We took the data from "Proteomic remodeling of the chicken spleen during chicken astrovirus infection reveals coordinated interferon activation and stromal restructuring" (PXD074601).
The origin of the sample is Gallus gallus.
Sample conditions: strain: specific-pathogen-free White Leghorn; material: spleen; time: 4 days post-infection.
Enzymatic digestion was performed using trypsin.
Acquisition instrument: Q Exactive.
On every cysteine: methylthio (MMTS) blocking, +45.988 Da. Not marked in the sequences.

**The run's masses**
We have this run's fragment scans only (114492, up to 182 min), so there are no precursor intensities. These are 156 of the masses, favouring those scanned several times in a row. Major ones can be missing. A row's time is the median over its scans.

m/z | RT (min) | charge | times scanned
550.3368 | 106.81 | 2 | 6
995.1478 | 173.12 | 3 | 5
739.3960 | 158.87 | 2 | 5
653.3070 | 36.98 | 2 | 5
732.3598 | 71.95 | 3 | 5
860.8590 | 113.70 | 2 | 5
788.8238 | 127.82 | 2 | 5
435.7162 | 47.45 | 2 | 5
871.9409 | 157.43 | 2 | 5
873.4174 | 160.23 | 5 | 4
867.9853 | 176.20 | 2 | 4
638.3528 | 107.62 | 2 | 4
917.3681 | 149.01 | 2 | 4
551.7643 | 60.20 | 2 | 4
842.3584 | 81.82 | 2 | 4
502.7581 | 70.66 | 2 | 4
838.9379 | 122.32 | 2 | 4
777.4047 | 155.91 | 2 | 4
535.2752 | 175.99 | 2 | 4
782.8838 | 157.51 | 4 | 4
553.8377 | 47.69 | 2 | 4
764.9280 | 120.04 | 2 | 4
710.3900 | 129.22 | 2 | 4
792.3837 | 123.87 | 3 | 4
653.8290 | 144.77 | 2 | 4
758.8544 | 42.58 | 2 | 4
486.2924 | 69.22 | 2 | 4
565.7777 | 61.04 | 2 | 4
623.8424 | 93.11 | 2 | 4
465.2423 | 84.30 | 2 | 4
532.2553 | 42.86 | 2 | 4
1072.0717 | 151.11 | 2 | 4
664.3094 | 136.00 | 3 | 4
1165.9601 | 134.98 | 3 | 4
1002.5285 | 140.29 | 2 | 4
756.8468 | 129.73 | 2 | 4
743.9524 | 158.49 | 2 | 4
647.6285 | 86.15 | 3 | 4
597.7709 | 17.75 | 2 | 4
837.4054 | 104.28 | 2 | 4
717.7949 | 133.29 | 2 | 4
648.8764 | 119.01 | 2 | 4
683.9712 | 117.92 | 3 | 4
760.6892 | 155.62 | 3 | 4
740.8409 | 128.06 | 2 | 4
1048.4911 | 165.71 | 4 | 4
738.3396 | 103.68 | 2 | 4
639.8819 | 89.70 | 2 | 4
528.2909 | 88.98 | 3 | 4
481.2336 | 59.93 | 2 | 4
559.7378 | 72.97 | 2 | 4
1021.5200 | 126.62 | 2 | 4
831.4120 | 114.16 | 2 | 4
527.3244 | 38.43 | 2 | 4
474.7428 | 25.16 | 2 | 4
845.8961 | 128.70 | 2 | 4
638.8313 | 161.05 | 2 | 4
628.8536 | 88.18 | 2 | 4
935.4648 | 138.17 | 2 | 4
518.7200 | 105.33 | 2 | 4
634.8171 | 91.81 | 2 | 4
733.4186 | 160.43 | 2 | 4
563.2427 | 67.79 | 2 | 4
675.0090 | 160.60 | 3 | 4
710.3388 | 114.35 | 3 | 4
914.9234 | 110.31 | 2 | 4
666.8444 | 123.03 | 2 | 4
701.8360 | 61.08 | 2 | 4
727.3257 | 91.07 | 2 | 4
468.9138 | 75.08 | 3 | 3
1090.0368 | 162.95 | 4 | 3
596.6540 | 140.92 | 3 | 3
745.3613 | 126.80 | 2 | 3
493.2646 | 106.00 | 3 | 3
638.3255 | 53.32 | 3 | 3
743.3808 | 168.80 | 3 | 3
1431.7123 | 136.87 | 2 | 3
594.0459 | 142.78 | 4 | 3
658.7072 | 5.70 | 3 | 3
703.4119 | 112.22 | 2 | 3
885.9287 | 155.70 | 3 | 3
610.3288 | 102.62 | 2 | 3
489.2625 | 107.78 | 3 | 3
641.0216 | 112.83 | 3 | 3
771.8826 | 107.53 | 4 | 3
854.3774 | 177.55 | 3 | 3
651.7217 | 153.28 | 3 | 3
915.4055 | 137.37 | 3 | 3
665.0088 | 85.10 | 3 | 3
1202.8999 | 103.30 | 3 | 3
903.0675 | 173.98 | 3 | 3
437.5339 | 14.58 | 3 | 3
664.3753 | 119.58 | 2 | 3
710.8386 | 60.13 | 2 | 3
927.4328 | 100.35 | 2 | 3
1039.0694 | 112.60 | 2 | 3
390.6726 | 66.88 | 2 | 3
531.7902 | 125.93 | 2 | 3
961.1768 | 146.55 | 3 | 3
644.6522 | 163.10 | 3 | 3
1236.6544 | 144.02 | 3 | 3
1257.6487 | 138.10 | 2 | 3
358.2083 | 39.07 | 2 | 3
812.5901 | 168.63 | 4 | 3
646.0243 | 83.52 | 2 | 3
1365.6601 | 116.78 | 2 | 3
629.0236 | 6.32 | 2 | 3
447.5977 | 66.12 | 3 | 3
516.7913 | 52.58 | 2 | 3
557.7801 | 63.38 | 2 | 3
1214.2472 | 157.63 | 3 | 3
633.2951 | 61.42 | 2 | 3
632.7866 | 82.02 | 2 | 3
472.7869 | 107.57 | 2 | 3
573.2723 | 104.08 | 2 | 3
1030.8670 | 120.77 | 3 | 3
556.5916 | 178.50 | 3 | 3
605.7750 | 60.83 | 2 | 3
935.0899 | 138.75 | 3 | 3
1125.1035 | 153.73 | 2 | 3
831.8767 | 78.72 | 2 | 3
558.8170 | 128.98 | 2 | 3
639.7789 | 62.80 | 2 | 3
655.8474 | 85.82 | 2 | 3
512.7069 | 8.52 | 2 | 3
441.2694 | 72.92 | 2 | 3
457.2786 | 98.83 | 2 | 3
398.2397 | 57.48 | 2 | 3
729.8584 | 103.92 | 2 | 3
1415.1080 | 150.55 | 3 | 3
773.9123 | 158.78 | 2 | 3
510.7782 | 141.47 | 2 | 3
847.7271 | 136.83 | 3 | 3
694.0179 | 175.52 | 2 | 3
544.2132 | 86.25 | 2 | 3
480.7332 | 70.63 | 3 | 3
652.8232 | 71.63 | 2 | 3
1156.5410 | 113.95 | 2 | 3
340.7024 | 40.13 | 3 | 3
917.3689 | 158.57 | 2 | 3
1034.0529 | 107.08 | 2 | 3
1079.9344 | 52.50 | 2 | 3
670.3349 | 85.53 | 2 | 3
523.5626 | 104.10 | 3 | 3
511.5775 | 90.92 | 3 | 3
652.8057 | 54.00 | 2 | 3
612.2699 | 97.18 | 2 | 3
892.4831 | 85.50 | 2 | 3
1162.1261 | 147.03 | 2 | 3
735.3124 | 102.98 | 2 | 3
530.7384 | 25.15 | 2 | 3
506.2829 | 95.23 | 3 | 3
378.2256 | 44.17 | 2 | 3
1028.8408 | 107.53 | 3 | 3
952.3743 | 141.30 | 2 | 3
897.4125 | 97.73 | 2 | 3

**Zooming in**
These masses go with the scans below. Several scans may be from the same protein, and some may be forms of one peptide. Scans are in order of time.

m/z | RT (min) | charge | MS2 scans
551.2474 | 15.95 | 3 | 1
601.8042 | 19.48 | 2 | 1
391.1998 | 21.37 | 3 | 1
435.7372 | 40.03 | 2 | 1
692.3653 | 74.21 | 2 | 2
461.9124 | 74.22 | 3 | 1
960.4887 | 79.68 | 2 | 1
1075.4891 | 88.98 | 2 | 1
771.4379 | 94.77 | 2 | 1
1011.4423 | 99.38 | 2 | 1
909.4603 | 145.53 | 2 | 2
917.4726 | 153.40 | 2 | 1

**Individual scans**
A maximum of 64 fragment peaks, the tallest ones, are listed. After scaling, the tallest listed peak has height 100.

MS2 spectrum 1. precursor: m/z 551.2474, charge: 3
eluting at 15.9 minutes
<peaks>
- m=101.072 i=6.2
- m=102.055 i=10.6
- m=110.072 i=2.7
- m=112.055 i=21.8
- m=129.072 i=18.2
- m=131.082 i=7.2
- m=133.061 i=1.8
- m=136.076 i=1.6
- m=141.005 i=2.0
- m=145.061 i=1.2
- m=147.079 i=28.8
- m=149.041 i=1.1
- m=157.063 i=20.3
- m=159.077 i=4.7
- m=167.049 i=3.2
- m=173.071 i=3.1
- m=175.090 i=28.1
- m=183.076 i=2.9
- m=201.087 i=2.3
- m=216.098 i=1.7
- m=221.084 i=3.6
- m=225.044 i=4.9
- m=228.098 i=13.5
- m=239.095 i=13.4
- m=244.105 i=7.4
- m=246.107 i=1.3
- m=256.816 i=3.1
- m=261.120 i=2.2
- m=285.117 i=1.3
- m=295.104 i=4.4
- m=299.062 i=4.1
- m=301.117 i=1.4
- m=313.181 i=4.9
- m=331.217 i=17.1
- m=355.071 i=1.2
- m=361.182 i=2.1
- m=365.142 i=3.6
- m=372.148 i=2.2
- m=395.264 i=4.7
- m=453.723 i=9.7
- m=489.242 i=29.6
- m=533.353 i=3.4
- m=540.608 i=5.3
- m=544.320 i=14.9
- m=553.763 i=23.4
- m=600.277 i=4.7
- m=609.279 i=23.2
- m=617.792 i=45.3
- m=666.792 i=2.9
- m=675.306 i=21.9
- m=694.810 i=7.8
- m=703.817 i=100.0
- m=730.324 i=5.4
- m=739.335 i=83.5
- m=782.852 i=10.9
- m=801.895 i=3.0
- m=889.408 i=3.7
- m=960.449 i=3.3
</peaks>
Annotated peaks:
- 331.22: y2
- 361.18: y6++
- 453.72: y8++
- 489.24: y9++
- 553.76: y10++
- 617.79: y11++
- 675.31: y12++
- 703.82: y13++
- 739.34: y14++
- 782.85: y15++
- 246.11: b3
- 889.41: y8-NH3
- 960.45: y9-NH3
- 609.28: y11-NH3++
- 666.79: y12-NH3++
- 694.81: y13-H2O++
- 730.32: y14-H2O++
- 157.06: b2-H2O
- 228.10: b3-H2O
- 285.12: b4-H2O
- 147.08: a2
- 131.08: SA-CO internal
- 159.08: SA internal
- 183.08: EA-H2O internal
- 201.09: EA internal
- 216.10: QS internal
- 301.12: GDQ internal
- 101.07: immonium Q
- 102.06: immonium E
Suggested sequence: SSAGDQEAGQSSTDRR
Conf.: near certain, 99%
Protein: AT-hook containing transcription factor 1 (AHCTF1, A0A8V0Y5R2)

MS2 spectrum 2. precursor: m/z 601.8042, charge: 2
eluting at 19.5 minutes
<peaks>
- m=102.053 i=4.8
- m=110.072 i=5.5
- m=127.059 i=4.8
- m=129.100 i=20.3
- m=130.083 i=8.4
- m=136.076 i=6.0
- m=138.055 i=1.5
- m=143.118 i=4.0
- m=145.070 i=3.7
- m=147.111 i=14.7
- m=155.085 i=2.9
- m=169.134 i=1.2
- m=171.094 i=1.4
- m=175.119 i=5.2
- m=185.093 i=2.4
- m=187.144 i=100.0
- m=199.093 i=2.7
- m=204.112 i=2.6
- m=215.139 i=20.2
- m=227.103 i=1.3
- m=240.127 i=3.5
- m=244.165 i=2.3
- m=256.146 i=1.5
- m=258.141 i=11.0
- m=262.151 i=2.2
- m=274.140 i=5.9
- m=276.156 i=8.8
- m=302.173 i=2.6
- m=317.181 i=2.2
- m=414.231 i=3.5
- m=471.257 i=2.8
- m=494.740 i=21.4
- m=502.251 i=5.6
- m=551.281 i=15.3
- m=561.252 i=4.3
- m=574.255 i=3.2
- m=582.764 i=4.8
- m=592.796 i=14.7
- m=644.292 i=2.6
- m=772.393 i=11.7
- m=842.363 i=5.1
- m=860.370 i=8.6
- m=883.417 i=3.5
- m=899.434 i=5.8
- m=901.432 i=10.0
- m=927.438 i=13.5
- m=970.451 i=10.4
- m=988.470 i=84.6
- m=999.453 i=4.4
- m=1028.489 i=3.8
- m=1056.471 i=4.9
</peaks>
Annotated peaks:
- 147.11: y1
- 276.16: y2
- 502.25: y4
- 772.39: y6
- 901.43: y7
- 988.47: y8
- 494.74: y8++
- 551.28: y9++
- 215.14: b2
- 302.17: b3
- 258.14: y2-H2O
- 883.42: y7-H2O
- 970.45: y8-H2O
- 187.14: a2
- 592.80: prec-H2O++
- 227.10: PE internal
Suggested sequence: TLSENRPEEK
Conf.: near certain, 99%
Protein: AT-hook containing transcription factor 1 (AHCTF1, A0A8V0Y5R2)

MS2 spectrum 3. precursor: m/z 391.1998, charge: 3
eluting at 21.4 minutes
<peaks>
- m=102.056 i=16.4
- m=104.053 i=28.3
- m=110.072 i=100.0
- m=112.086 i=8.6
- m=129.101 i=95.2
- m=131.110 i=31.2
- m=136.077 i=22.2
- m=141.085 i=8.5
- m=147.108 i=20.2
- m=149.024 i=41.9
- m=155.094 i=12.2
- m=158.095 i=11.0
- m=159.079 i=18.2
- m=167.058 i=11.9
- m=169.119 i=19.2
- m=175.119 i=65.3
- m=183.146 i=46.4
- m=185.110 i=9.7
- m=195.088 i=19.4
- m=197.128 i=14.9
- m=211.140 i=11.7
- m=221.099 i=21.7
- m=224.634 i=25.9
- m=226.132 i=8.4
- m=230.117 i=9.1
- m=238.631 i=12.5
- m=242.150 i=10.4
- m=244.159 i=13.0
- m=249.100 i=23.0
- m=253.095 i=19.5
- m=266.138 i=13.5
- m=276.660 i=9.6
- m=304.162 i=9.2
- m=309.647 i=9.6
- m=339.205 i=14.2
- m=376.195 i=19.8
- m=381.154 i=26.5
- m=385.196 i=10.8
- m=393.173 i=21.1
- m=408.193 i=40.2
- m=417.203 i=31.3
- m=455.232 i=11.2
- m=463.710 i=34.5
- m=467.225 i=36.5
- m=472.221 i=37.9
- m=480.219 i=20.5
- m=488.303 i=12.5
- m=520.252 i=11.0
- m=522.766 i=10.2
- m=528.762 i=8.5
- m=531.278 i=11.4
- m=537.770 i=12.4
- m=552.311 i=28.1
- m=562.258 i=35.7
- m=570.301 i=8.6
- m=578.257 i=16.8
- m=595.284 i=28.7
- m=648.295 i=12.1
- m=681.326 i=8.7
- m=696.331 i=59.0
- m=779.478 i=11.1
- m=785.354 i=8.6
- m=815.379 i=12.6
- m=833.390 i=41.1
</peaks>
Annotated peaks: none made
Suggested sequence: none found

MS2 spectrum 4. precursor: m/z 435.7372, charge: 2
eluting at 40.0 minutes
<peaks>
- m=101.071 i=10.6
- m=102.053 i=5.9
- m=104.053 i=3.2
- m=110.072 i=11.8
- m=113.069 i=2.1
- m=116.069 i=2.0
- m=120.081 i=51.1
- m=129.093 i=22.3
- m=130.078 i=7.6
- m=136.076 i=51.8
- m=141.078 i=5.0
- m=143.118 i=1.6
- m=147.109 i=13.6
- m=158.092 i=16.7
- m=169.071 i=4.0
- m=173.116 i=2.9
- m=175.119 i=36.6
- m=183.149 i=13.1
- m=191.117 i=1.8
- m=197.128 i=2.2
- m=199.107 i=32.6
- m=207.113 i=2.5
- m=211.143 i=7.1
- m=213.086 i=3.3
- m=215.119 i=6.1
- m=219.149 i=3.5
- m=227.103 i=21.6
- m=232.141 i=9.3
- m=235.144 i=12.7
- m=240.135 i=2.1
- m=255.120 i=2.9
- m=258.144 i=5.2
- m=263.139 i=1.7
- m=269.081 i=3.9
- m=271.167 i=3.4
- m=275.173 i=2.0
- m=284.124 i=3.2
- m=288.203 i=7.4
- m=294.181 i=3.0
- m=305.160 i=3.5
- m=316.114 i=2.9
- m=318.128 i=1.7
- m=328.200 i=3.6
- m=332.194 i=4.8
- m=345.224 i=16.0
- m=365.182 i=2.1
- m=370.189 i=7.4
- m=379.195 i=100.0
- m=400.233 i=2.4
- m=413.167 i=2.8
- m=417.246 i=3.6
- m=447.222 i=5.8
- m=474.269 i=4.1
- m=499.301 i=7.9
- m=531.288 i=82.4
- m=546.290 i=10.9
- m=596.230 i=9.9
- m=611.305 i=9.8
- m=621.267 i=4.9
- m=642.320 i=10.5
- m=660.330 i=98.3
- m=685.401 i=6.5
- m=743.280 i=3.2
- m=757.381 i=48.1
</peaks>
Annotated peaks:
- 175.12: y1
- 232.14: y2
- 345.22: y3
- 474.27: y4
- 531.29: y5
- 660.33: y6
- 757.38: y7
- 379.20: y7++
- 211.14: b2
- 158.09: y1-NH3
- 328.20: y3-NH3
- 642.32: y6-H2O
- 370.19: y7-H2O++
- 183.15: a2
- 199.11: PE-CO internal
- 227.10: PE internal
- 284.12: PEG internal
- 316.11: EGE internal
- 413.17: PEGE internal
Suggested sequence: LPEGELGR
Conf.: near certain, 99%
Protein: Eukaryotic translation initiation factor 5A-1 (EIF5A1, Q09121)

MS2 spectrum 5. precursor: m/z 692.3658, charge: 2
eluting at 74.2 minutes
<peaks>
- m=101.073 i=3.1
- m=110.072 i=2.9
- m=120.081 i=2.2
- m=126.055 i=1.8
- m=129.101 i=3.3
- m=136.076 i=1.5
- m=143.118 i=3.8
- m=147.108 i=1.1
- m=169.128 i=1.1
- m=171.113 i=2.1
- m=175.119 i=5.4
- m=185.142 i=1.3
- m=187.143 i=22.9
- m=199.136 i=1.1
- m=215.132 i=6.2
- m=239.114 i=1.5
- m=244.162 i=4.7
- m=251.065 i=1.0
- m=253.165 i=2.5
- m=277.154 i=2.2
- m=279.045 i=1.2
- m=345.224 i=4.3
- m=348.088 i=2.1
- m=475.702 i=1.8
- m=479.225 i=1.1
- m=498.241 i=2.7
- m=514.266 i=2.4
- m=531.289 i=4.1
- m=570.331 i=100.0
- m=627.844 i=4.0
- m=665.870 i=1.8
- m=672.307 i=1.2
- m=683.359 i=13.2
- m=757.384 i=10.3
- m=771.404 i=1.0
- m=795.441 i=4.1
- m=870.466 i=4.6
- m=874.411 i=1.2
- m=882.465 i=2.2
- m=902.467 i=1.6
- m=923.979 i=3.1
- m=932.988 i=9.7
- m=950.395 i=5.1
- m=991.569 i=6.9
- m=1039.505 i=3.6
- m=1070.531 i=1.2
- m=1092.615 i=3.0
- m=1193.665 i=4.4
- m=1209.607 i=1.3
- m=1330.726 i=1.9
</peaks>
Against scan 4, the neutral mass is about 513.26 Da heavier. Recurring here: that scan's y1, y3, y5 and y7.
Annotated peaks:
- 175.12: y1
- 345.22: y3
- 531.29: y5
- 757.38: y7
- 870.47: y8
- 570.33: y10++
- 627.84: y11++
- 514.27: b4
- 1039.51: b9
- 1209.61: b11
- 683.36: prec-H2O++
- 143.12: LG-CO internal
- 171.11: LG internal
Suggested sequence: EDLRLPEGELGR
Conf.: near certain, 99%
Protein: Eukaryotic translation initiation factor 5A-1 (EIF5A1, Q09121)

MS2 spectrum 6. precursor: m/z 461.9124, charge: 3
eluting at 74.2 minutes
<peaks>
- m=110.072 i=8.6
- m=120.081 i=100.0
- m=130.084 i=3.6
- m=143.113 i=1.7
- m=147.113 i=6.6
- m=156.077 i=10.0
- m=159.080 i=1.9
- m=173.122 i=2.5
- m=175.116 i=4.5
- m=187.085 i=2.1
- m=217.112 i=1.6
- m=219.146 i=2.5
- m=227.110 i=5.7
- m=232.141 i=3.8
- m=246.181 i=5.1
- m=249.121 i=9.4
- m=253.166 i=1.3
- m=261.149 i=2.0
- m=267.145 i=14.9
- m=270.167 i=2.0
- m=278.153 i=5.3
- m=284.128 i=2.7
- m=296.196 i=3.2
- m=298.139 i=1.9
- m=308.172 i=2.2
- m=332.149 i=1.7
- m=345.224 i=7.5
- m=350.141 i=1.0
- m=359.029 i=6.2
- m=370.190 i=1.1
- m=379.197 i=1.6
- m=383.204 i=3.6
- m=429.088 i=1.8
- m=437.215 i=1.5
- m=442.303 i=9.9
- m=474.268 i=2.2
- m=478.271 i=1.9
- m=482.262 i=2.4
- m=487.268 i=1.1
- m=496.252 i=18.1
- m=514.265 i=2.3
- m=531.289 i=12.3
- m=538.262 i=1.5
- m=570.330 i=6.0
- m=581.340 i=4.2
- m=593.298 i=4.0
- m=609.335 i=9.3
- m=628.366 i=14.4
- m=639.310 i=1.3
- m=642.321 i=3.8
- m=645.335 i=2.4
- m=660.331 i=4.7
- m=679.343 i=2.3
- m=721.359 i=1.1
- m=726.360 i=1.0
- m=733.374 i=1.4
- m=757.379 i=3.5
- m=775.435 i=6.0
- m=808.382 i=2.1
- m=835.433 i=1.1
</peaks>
Same neutral mass as scan 5, at another charge and at about the same time. The peaks in common include scan 5's b4, y1, y3, y5, y7 and y10++.
Annotated peaks:
- 175.12: y1
- 232.14: y2
- 345.22: y3
- 474.27: y4
- 531.29: y5
- 660.33: y6
- 757.38: y7
- 379.20: y7++
- 570.33: y10++
- 514.27: b4
- 642.32: y6-H2O
- 370.19: y7-H2O++
- 496.25: b4-H2O
- 249.12: b4-NH3++
- 609.34: b5-H2O
- 835.43: b7-H2O
Suggested sequence: EDLRLPEGELGR
Conf.: near certain, 99%
Protein: Eukaryotic translation initiation factor 5A-1 (EIF5A1, Q09121)

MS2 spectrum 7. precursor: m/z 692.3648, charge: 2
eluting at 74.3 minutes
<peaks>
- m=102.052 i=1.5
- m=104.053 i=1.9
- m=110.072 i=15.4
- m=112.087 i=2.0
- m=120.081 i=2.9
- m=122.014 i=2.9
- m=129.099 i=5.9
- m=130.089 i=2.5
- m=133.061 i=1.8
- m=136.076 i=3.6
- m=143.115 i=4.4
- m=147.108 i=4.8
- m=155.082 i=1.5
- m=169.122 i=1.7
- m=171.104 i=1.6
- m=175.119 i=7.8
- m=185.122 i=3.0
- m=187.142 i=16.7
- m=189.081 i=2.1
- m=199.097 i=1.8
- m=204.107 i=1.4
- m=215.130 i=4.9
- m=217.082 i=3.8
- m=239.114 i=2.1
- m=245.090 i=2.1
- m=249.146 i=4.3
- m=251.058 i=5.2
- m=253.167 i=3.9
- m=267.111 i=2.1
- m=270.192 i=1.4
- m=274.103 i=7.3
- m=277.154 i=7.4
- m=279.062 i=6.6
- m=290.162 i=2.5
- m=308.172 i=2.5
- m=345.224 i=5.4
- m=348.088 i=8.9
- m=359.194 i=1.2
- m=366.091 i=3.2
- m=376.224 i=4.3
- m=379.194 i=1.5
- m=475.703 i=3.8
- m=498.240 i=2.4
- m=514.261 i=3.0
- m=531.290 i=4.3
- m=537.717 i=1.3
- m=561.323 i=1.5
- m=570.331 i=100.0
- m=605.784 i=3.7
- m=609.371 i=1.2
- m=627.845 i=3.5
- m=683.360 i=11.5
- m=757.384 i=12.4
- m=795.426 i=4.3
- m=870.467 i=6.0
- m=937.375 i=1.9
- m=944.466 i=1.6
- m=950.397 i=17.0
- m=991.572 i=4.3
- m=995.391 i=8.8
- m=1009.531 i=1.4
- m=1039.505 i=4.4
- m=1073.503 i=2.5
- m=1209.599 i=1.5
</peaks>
Same neutral mass as scan 6, at another charge and at about the same time. The peaks in common include scan 6's b4, y1, y3, y5, y7, y7++ and y10++.
Annotated peaks:
- 175.12: y1
- 345.22: y3
- 531.29: y5
- 757.38: y7
- 379.19: y7++
- 870.47: y8
- 570.33: y10++
- 627.85: y11++
- 514.26: b4
- 1039.51: b9
- 1209.60: b11
- 561.32: y10-H2O++
- 217.08: a2
- 683.36: prec-H2O++
- 270.19: LR internal
- 112.09: immonium R-NH3
Suggested sequence: EDLRLPEGELGR
Conf.: near certain, 99%
Protein: Eukaryotic translation initiation factor 5A-1 (EIF5A1, Q09121)

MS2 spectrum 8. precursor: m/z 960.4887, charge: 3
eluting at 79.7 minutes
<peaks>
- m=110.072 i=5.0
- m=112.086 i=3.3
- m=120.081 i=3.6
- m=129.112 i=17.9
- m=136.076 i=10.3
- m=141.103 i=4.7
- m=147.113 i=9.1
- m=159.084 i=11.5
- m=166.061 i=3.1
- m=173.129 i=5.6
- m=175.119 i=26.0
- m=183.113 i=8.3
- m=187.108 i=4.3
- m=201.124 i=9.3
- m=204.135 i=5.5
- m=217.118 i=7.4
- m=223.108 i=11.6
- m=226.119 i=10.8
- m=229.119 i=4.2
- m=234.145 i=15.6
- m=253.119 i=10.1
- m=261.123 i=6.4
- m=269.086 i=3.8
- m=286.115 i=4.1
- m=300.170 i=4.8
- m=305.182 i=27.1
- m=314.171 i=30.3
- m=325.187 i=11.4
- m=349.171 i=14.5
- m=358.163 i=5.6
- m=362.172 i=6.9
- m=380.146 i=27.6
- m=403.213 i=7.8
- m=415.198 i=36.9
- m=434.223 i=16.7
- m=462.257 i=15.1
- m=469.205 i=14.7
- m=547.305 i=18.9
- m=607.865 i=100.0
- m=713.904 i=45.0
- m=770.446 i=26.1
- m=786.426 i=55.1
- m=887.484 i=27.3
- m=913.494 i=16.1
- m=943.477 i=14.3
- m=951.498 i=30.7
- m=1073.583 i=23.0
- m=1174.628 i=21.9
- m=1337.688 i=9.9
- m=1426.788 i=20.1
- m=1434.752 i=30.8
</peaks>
Annotated peaks: none made
Suggested sequence: unidentified

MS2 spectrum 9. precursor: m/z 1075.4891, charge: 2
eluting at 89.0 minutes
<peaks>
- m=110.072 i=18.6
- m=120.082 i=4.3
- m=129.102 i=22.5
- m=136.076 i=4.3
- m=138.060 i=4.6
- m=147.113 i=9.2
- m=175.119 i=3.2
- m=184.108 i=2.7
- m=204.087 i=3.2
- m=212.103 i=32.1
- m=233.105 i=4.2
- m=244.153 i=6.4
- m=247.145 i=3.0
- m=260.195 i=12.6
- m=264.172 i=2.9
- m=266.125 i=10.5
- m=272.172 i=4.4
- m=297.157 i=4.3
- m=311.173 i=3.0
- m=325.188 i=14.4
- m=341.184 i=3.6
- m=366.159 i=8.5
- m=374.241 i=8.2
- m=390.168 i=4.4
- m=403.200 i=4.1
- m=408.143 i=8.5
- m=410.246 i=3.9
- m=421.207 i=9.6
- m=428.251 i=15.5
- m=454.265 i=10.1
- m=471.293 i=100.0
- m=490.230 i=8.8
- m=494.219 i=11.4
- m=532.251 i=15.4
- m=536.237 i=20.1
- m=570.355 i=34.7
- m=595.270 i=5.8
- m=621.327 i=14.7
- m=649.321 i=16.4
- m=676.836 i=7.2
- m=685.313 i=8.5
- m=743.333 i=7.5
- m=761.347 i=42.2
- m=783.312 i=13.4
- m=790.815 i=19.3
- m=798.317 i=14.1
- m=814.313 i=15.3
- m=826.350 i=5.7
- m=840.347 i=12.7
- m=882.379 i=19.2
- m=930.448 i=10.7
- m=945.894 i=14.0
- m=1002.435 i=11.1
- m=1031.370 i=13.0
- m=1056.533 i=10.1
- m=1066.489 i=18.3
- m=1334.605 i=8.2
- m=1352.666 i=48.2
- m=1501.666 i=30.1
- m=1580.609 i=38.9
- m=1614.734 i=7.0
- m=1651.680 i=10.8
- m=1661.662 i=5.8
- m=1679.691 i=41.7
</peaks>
Annotated peaks:
- 147.11: y1
- 260.20: y2
- 374.24: y3
- 471.29: y4
- 570.36: y5
- 1352.67: y12
- 676.84: y12++
- 1501.67: y13
- 1614.73: y14
- 421.21: b3
- 536.24: b4
- 649.32: b5
- 798.32: b6
- 1580.61: b13
- 790.82: b13++
- 1679.69: b14
- 840.35: b14++
- 945.89: b16++
- 1002.44: b17++
- 129.10: y1-H2O
- 454.27: y4-NH3
- 403.20: b3-H2O
- 1661.66: b14-H2O
- 264.17: a2
- 621.33: a5
- 1066.49: prec-H2O++
- 184.11: PN-CO internal
- 212.10: PN internal
- 311.17: VPN internal
- 325.19: PNI internal
- 408.14: YED internal
- 110.07: immonium H
- 136.08: immonium Y
Suggested sequence: KYEDICPSTHNMDVPNIK
Conf.: near certain, 99%
Protein: Eukaryotic translation initiation factor 5A-1 (EIF5A1, Q09121) (or a close relative)

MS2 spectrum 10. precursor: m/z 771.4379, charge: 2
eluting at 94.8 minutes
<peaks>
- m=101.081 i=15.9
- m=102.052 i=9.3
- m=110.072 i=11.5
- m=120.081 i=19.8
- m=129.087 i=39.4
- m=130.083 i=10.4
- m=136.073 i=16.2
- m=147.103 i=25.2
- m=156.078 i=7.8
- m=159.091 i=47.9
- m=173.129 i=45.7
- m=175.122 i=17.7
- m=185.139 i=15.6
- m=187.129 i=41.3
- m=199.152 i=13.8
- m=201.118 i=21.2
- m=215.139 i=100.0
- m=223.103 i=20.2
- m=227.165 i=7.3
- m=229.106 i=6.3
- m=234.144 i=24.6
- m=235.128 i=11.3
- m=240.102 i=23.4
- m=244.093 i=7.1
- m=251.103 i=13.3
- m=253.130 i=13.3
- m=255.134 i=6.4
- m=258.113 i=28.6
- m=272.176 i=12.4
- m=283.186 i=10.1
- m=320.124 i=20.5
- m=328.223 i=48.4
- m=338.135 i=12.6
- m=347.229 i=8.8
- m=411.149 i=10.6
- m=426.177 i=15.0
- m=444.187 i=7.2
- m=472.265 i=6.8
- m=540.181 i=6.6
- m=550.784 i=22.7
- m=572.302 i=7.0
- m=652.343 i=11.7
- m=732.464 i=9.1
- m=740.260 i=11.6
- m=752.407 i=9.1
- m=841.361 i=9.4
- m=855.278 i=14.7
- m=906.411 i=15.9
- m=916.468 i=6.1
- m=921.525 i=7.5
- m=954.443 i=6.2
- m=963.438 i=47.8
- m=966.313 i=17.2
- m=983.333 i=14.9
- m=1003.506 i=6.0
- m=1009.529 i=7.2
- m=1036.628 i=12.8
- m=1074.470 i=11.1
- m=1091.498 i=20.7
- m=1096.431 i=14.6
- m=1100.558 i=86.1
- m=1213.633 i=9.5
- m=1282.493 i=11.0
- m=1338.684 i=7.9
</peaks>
Annotated peaks:
- 916.47: y8
- 1003.51: y9
- 1100.56: y10
- 550.78: y10++
- 1213.63: y11
- 215.14: b2
- 328.22: b3
Suggested sequence: TLIIPSADDQQVLK via the M+1 peak
Conf.: likely, 70%
Protein: AT-hook containing transcription factor 1 (AHCTF1, A0A8V0Y5R2), if the peptide is right

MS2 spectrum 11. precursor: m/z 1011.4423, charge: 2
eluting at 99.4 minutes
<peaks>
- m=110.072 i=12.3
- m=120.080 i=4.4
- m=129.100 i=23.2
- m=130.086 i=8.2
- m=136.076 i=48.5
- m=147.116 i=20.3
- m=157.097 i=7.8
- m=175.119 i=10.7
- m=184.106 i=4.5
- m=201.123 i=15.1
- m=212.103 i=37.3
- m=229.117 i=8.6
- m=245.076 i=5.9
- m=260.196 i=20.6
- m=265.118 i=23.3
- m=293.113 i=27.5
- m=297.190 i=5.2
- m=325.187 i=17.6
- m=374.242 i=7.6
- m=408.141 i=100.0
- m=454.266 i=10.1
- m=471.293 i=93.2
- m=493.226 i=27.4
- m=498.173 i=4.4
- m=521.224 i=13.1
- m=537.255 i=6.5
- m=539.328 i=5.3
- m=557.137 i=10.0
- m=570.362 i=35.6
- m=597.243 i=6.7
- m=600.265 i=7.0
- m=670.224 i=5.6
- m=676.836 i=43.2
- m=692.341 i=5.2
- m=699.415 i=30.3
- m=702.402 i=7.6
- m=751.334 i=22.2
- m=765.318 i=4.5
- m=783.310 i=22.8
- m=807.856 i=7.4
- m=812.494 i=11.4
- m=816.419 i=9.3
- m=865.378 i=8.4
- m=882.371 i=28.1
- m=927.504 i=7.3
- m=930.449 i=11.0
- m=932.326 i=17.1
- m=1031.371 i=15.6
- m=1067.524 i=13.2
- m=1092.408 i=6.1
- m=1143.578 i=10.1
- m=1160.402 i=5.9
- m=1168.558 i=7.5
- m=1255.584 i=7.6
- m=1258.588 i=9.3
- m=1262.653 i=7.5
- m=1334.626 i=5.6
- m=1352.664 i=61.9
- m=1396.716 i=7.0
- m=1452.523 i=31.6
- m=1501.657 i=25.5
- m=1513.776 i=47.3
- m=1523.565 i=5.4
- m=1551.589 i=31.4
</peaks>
Compared with scan 9, the neutral mass is about 128.09 Da lighter. Shared peaks include that scan's y2, y3, y4, y5, y12, y12++ and y13. Moved by the same mass: that scan's b3 to 293.11 (b2 here), b4 to 408.14 (b3 here), b5 to 521.22 (b4 here), b6 to 670.22 (b5 here), b13 to 1452.52 (b12 here).
Annotated peaks:
- 260.20: y2
- 374.24: y3
- 471.29: y4
- 570.36: y5
- 1067.52: y9
- 1352.66: y12
- 676.84: y12++
- 1501.66: y13
- 751.33: y13++
- 293.11: b2
- 408.14: b3
- 521.22: b4
- 670.22: b5
- 1092.41: b9
- 1452.52: b12
- 1551.59: b13
- 130.09: y1-NH3
- 454.27: y4-NH3
- 265.12: a2
- 493.23: a4
- 184.11: PN-CO internal
- 201.12: DI-CO internal
- 212.10: PN internal
- 229.12: DI internal
- 245.08: ED internal
- 325.19: PNI internal
- 498.17: HNMD internal
- 110.07: immonium H
- 136.08: immonium Y
Suggested sequence: YEDICPSTHNMDVPNIK
Conf.: near certain, 99%
Protein: Eukaryotic translation initiation factor 5A-1 (EIF5A1, Q09121) (or a close relative)

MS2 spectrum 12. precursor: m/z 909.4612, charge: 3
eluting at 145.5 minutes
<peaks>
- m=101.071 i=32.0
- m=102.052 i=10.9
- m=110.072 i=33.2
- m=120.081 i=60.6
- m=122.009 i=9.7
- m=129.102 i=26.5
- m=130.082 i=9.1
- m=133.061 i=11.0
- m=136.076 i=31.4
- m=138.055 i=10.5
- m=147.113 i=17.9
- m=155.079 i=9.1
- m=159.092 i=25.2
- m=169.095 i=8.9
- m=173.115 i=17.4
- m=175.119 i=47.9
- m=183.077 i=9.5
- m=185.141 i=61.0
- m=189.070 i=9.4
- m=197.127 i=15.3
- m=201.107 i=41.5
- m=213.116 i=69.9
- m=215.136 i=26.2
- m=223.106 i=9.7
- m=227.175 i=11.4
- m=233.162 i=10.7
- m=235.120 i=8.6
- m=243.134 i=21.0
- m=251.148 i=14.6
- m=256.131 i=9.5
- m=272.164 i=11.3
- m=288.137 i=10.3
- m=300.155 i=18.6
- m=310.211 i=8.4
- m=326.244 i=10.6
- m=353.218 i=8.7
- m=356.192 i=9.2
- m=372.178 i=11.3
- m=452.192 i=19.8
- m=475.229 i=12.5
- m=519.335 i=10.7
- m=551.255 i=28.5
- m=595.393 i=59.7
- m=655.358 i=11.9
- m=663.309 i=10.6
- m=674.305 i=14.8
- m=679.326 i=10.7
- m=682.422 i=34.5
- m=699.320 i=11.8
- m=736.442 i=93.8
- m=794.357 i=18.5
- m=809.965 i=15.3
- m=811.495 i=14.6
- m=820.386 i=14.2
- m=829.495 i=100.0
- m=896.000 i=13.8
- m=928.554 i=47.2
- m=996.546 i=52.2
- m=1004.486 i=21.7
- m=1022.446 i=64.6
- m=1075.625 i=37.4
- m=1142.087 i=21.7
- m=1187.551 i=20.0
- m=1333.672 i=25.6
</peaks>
Annotated peaks:
- 175.12: y1
- 595.39: y5
- 682.42: y6
- 829.50: y7
- 928.55: y8
- 1075.63: y9
- 452.19: b4
- 551.26: b5
- 679.33: b6
- 794.36: b7
- 1022.45: b9
- 674.31: b12++
- 811.50: y7-H2O
- 101.07: immonium Q
- 110.07: immonium H
- 120.08: immonium F
Suggested sequence: ADQHVQDLDPDLSSQFVFSPPLLR via the M+2 peak
Conf.: near certain, 99%
Protein: AT-hook containing transcription factor 1 (AHCTF1, A0A8V0Y5R2)

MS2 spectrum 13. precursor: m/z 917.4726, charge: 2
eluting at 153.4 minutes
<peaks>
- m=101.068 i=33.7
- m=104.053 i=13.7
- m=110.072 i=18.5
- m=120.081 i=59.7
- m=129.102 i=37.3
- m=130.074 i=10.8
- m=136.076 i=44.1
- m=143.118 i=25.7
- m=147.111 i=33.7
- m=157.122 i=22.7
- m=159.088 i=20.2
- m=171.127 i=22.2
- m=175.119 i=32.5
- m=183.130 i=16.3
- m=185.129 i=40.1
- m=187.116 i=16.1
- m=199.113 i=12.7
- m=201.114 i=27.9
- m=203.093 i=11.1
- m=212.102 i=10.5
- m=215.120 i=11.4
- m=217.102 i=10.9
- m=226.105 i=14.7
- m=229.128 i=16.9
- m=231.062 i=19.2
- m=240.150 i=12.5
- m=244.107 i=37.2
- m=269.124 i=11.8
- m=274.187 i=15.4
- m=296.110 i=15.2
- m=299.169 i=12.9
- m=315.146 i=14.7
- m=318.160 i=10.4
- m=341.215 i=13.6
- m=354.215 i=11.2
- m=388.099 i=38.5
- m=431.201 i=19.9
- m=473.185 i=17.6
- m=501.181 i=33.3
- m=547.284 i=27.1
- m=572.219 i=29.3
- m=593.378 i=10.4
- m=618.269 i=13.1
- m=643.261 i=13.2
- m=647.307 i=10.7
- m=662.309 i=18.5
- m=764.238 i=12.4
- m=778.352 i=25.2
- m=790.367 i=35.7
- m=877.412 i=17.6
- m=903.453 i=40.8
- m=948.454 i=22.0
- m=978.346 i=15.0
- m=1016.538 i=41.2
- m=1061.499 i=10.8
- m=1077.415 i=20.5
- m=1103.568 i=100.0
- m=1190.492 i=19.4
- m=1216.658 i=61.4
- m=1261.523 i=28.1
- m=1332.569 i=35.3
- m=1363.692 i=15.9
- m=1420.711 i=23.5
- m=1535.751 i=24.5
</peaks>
Annotated peaks:
- 175.12: y1
- 274.19: y2
- 547.28: y5
- 662.31: y6
- 790.37: y7
- 903.45: y8
- 1016.54: y9
- 1103.57: y10
- 1216.66: y11
- 299.17: b3
- 143.12: a2
- 120.08: immonium F
Suggested sequence: GIQDGFLSLLQDSGEVR
Conf.: near certain, 99%
Protein: Eukaryotic translation initiation factor 5A-1 (EIF5A1, Q09121)

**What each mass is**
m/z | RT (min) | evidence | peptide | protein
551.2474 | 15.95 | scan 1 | SSAGDQEAGQSSTDRR | AHCTF1
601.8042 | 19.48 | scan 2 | TLSENRPEEK | AHCTF1
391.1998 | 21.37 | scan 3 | not assigned | -
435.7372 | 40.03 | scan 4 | LPEGELGR | EIF5A1
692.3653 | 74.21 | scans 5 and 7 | EDLRLPEGELGR | EIF5A1
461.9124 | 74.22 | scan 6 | EDLRLPEGELGR | EIF5A1
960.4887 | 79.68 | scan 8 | not assigned | -
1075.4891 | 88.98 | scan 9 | KYEDICPSTHNMDVPNIK | EIF5A1 (or a close relative)
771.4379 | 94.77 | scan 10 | TLIIPSADDQQVLK via the M+1 peak (uncertain) | AHCTF1, if the peptide is right
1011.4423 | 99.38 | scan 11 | YEDICPSTHNMDVPNIK | EIF5A1 (or a close relative)
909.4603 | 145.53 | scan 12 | ADQHVQDLDPDLSSQFVFSPPLLR via the M+2 peak | AHCTF1
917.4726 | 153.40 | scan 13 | GIQDGFLSLLQDSGEVR | EIF5A1

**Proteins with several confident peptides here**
- Scans 1, 2 and 12: 3 peptides of AT-hook containing transcription factor 1 (AHCTF1, A0A8V0Y5R2). These scans cover residues 1474-1483, 1878-1893 and 2139-2162 of its 2277 residues. Scan 10 may belong here too.
- Scans 4, 5, 6, 7, 9, 11 and 13: 5 peptides of Eukaryotic translation initiation factor 5A-1 (EIF5A1, Q09121). These scans cover residues 68-85 and 93-121 of its 144 residues. 2 of the peptides could also come from a close relative.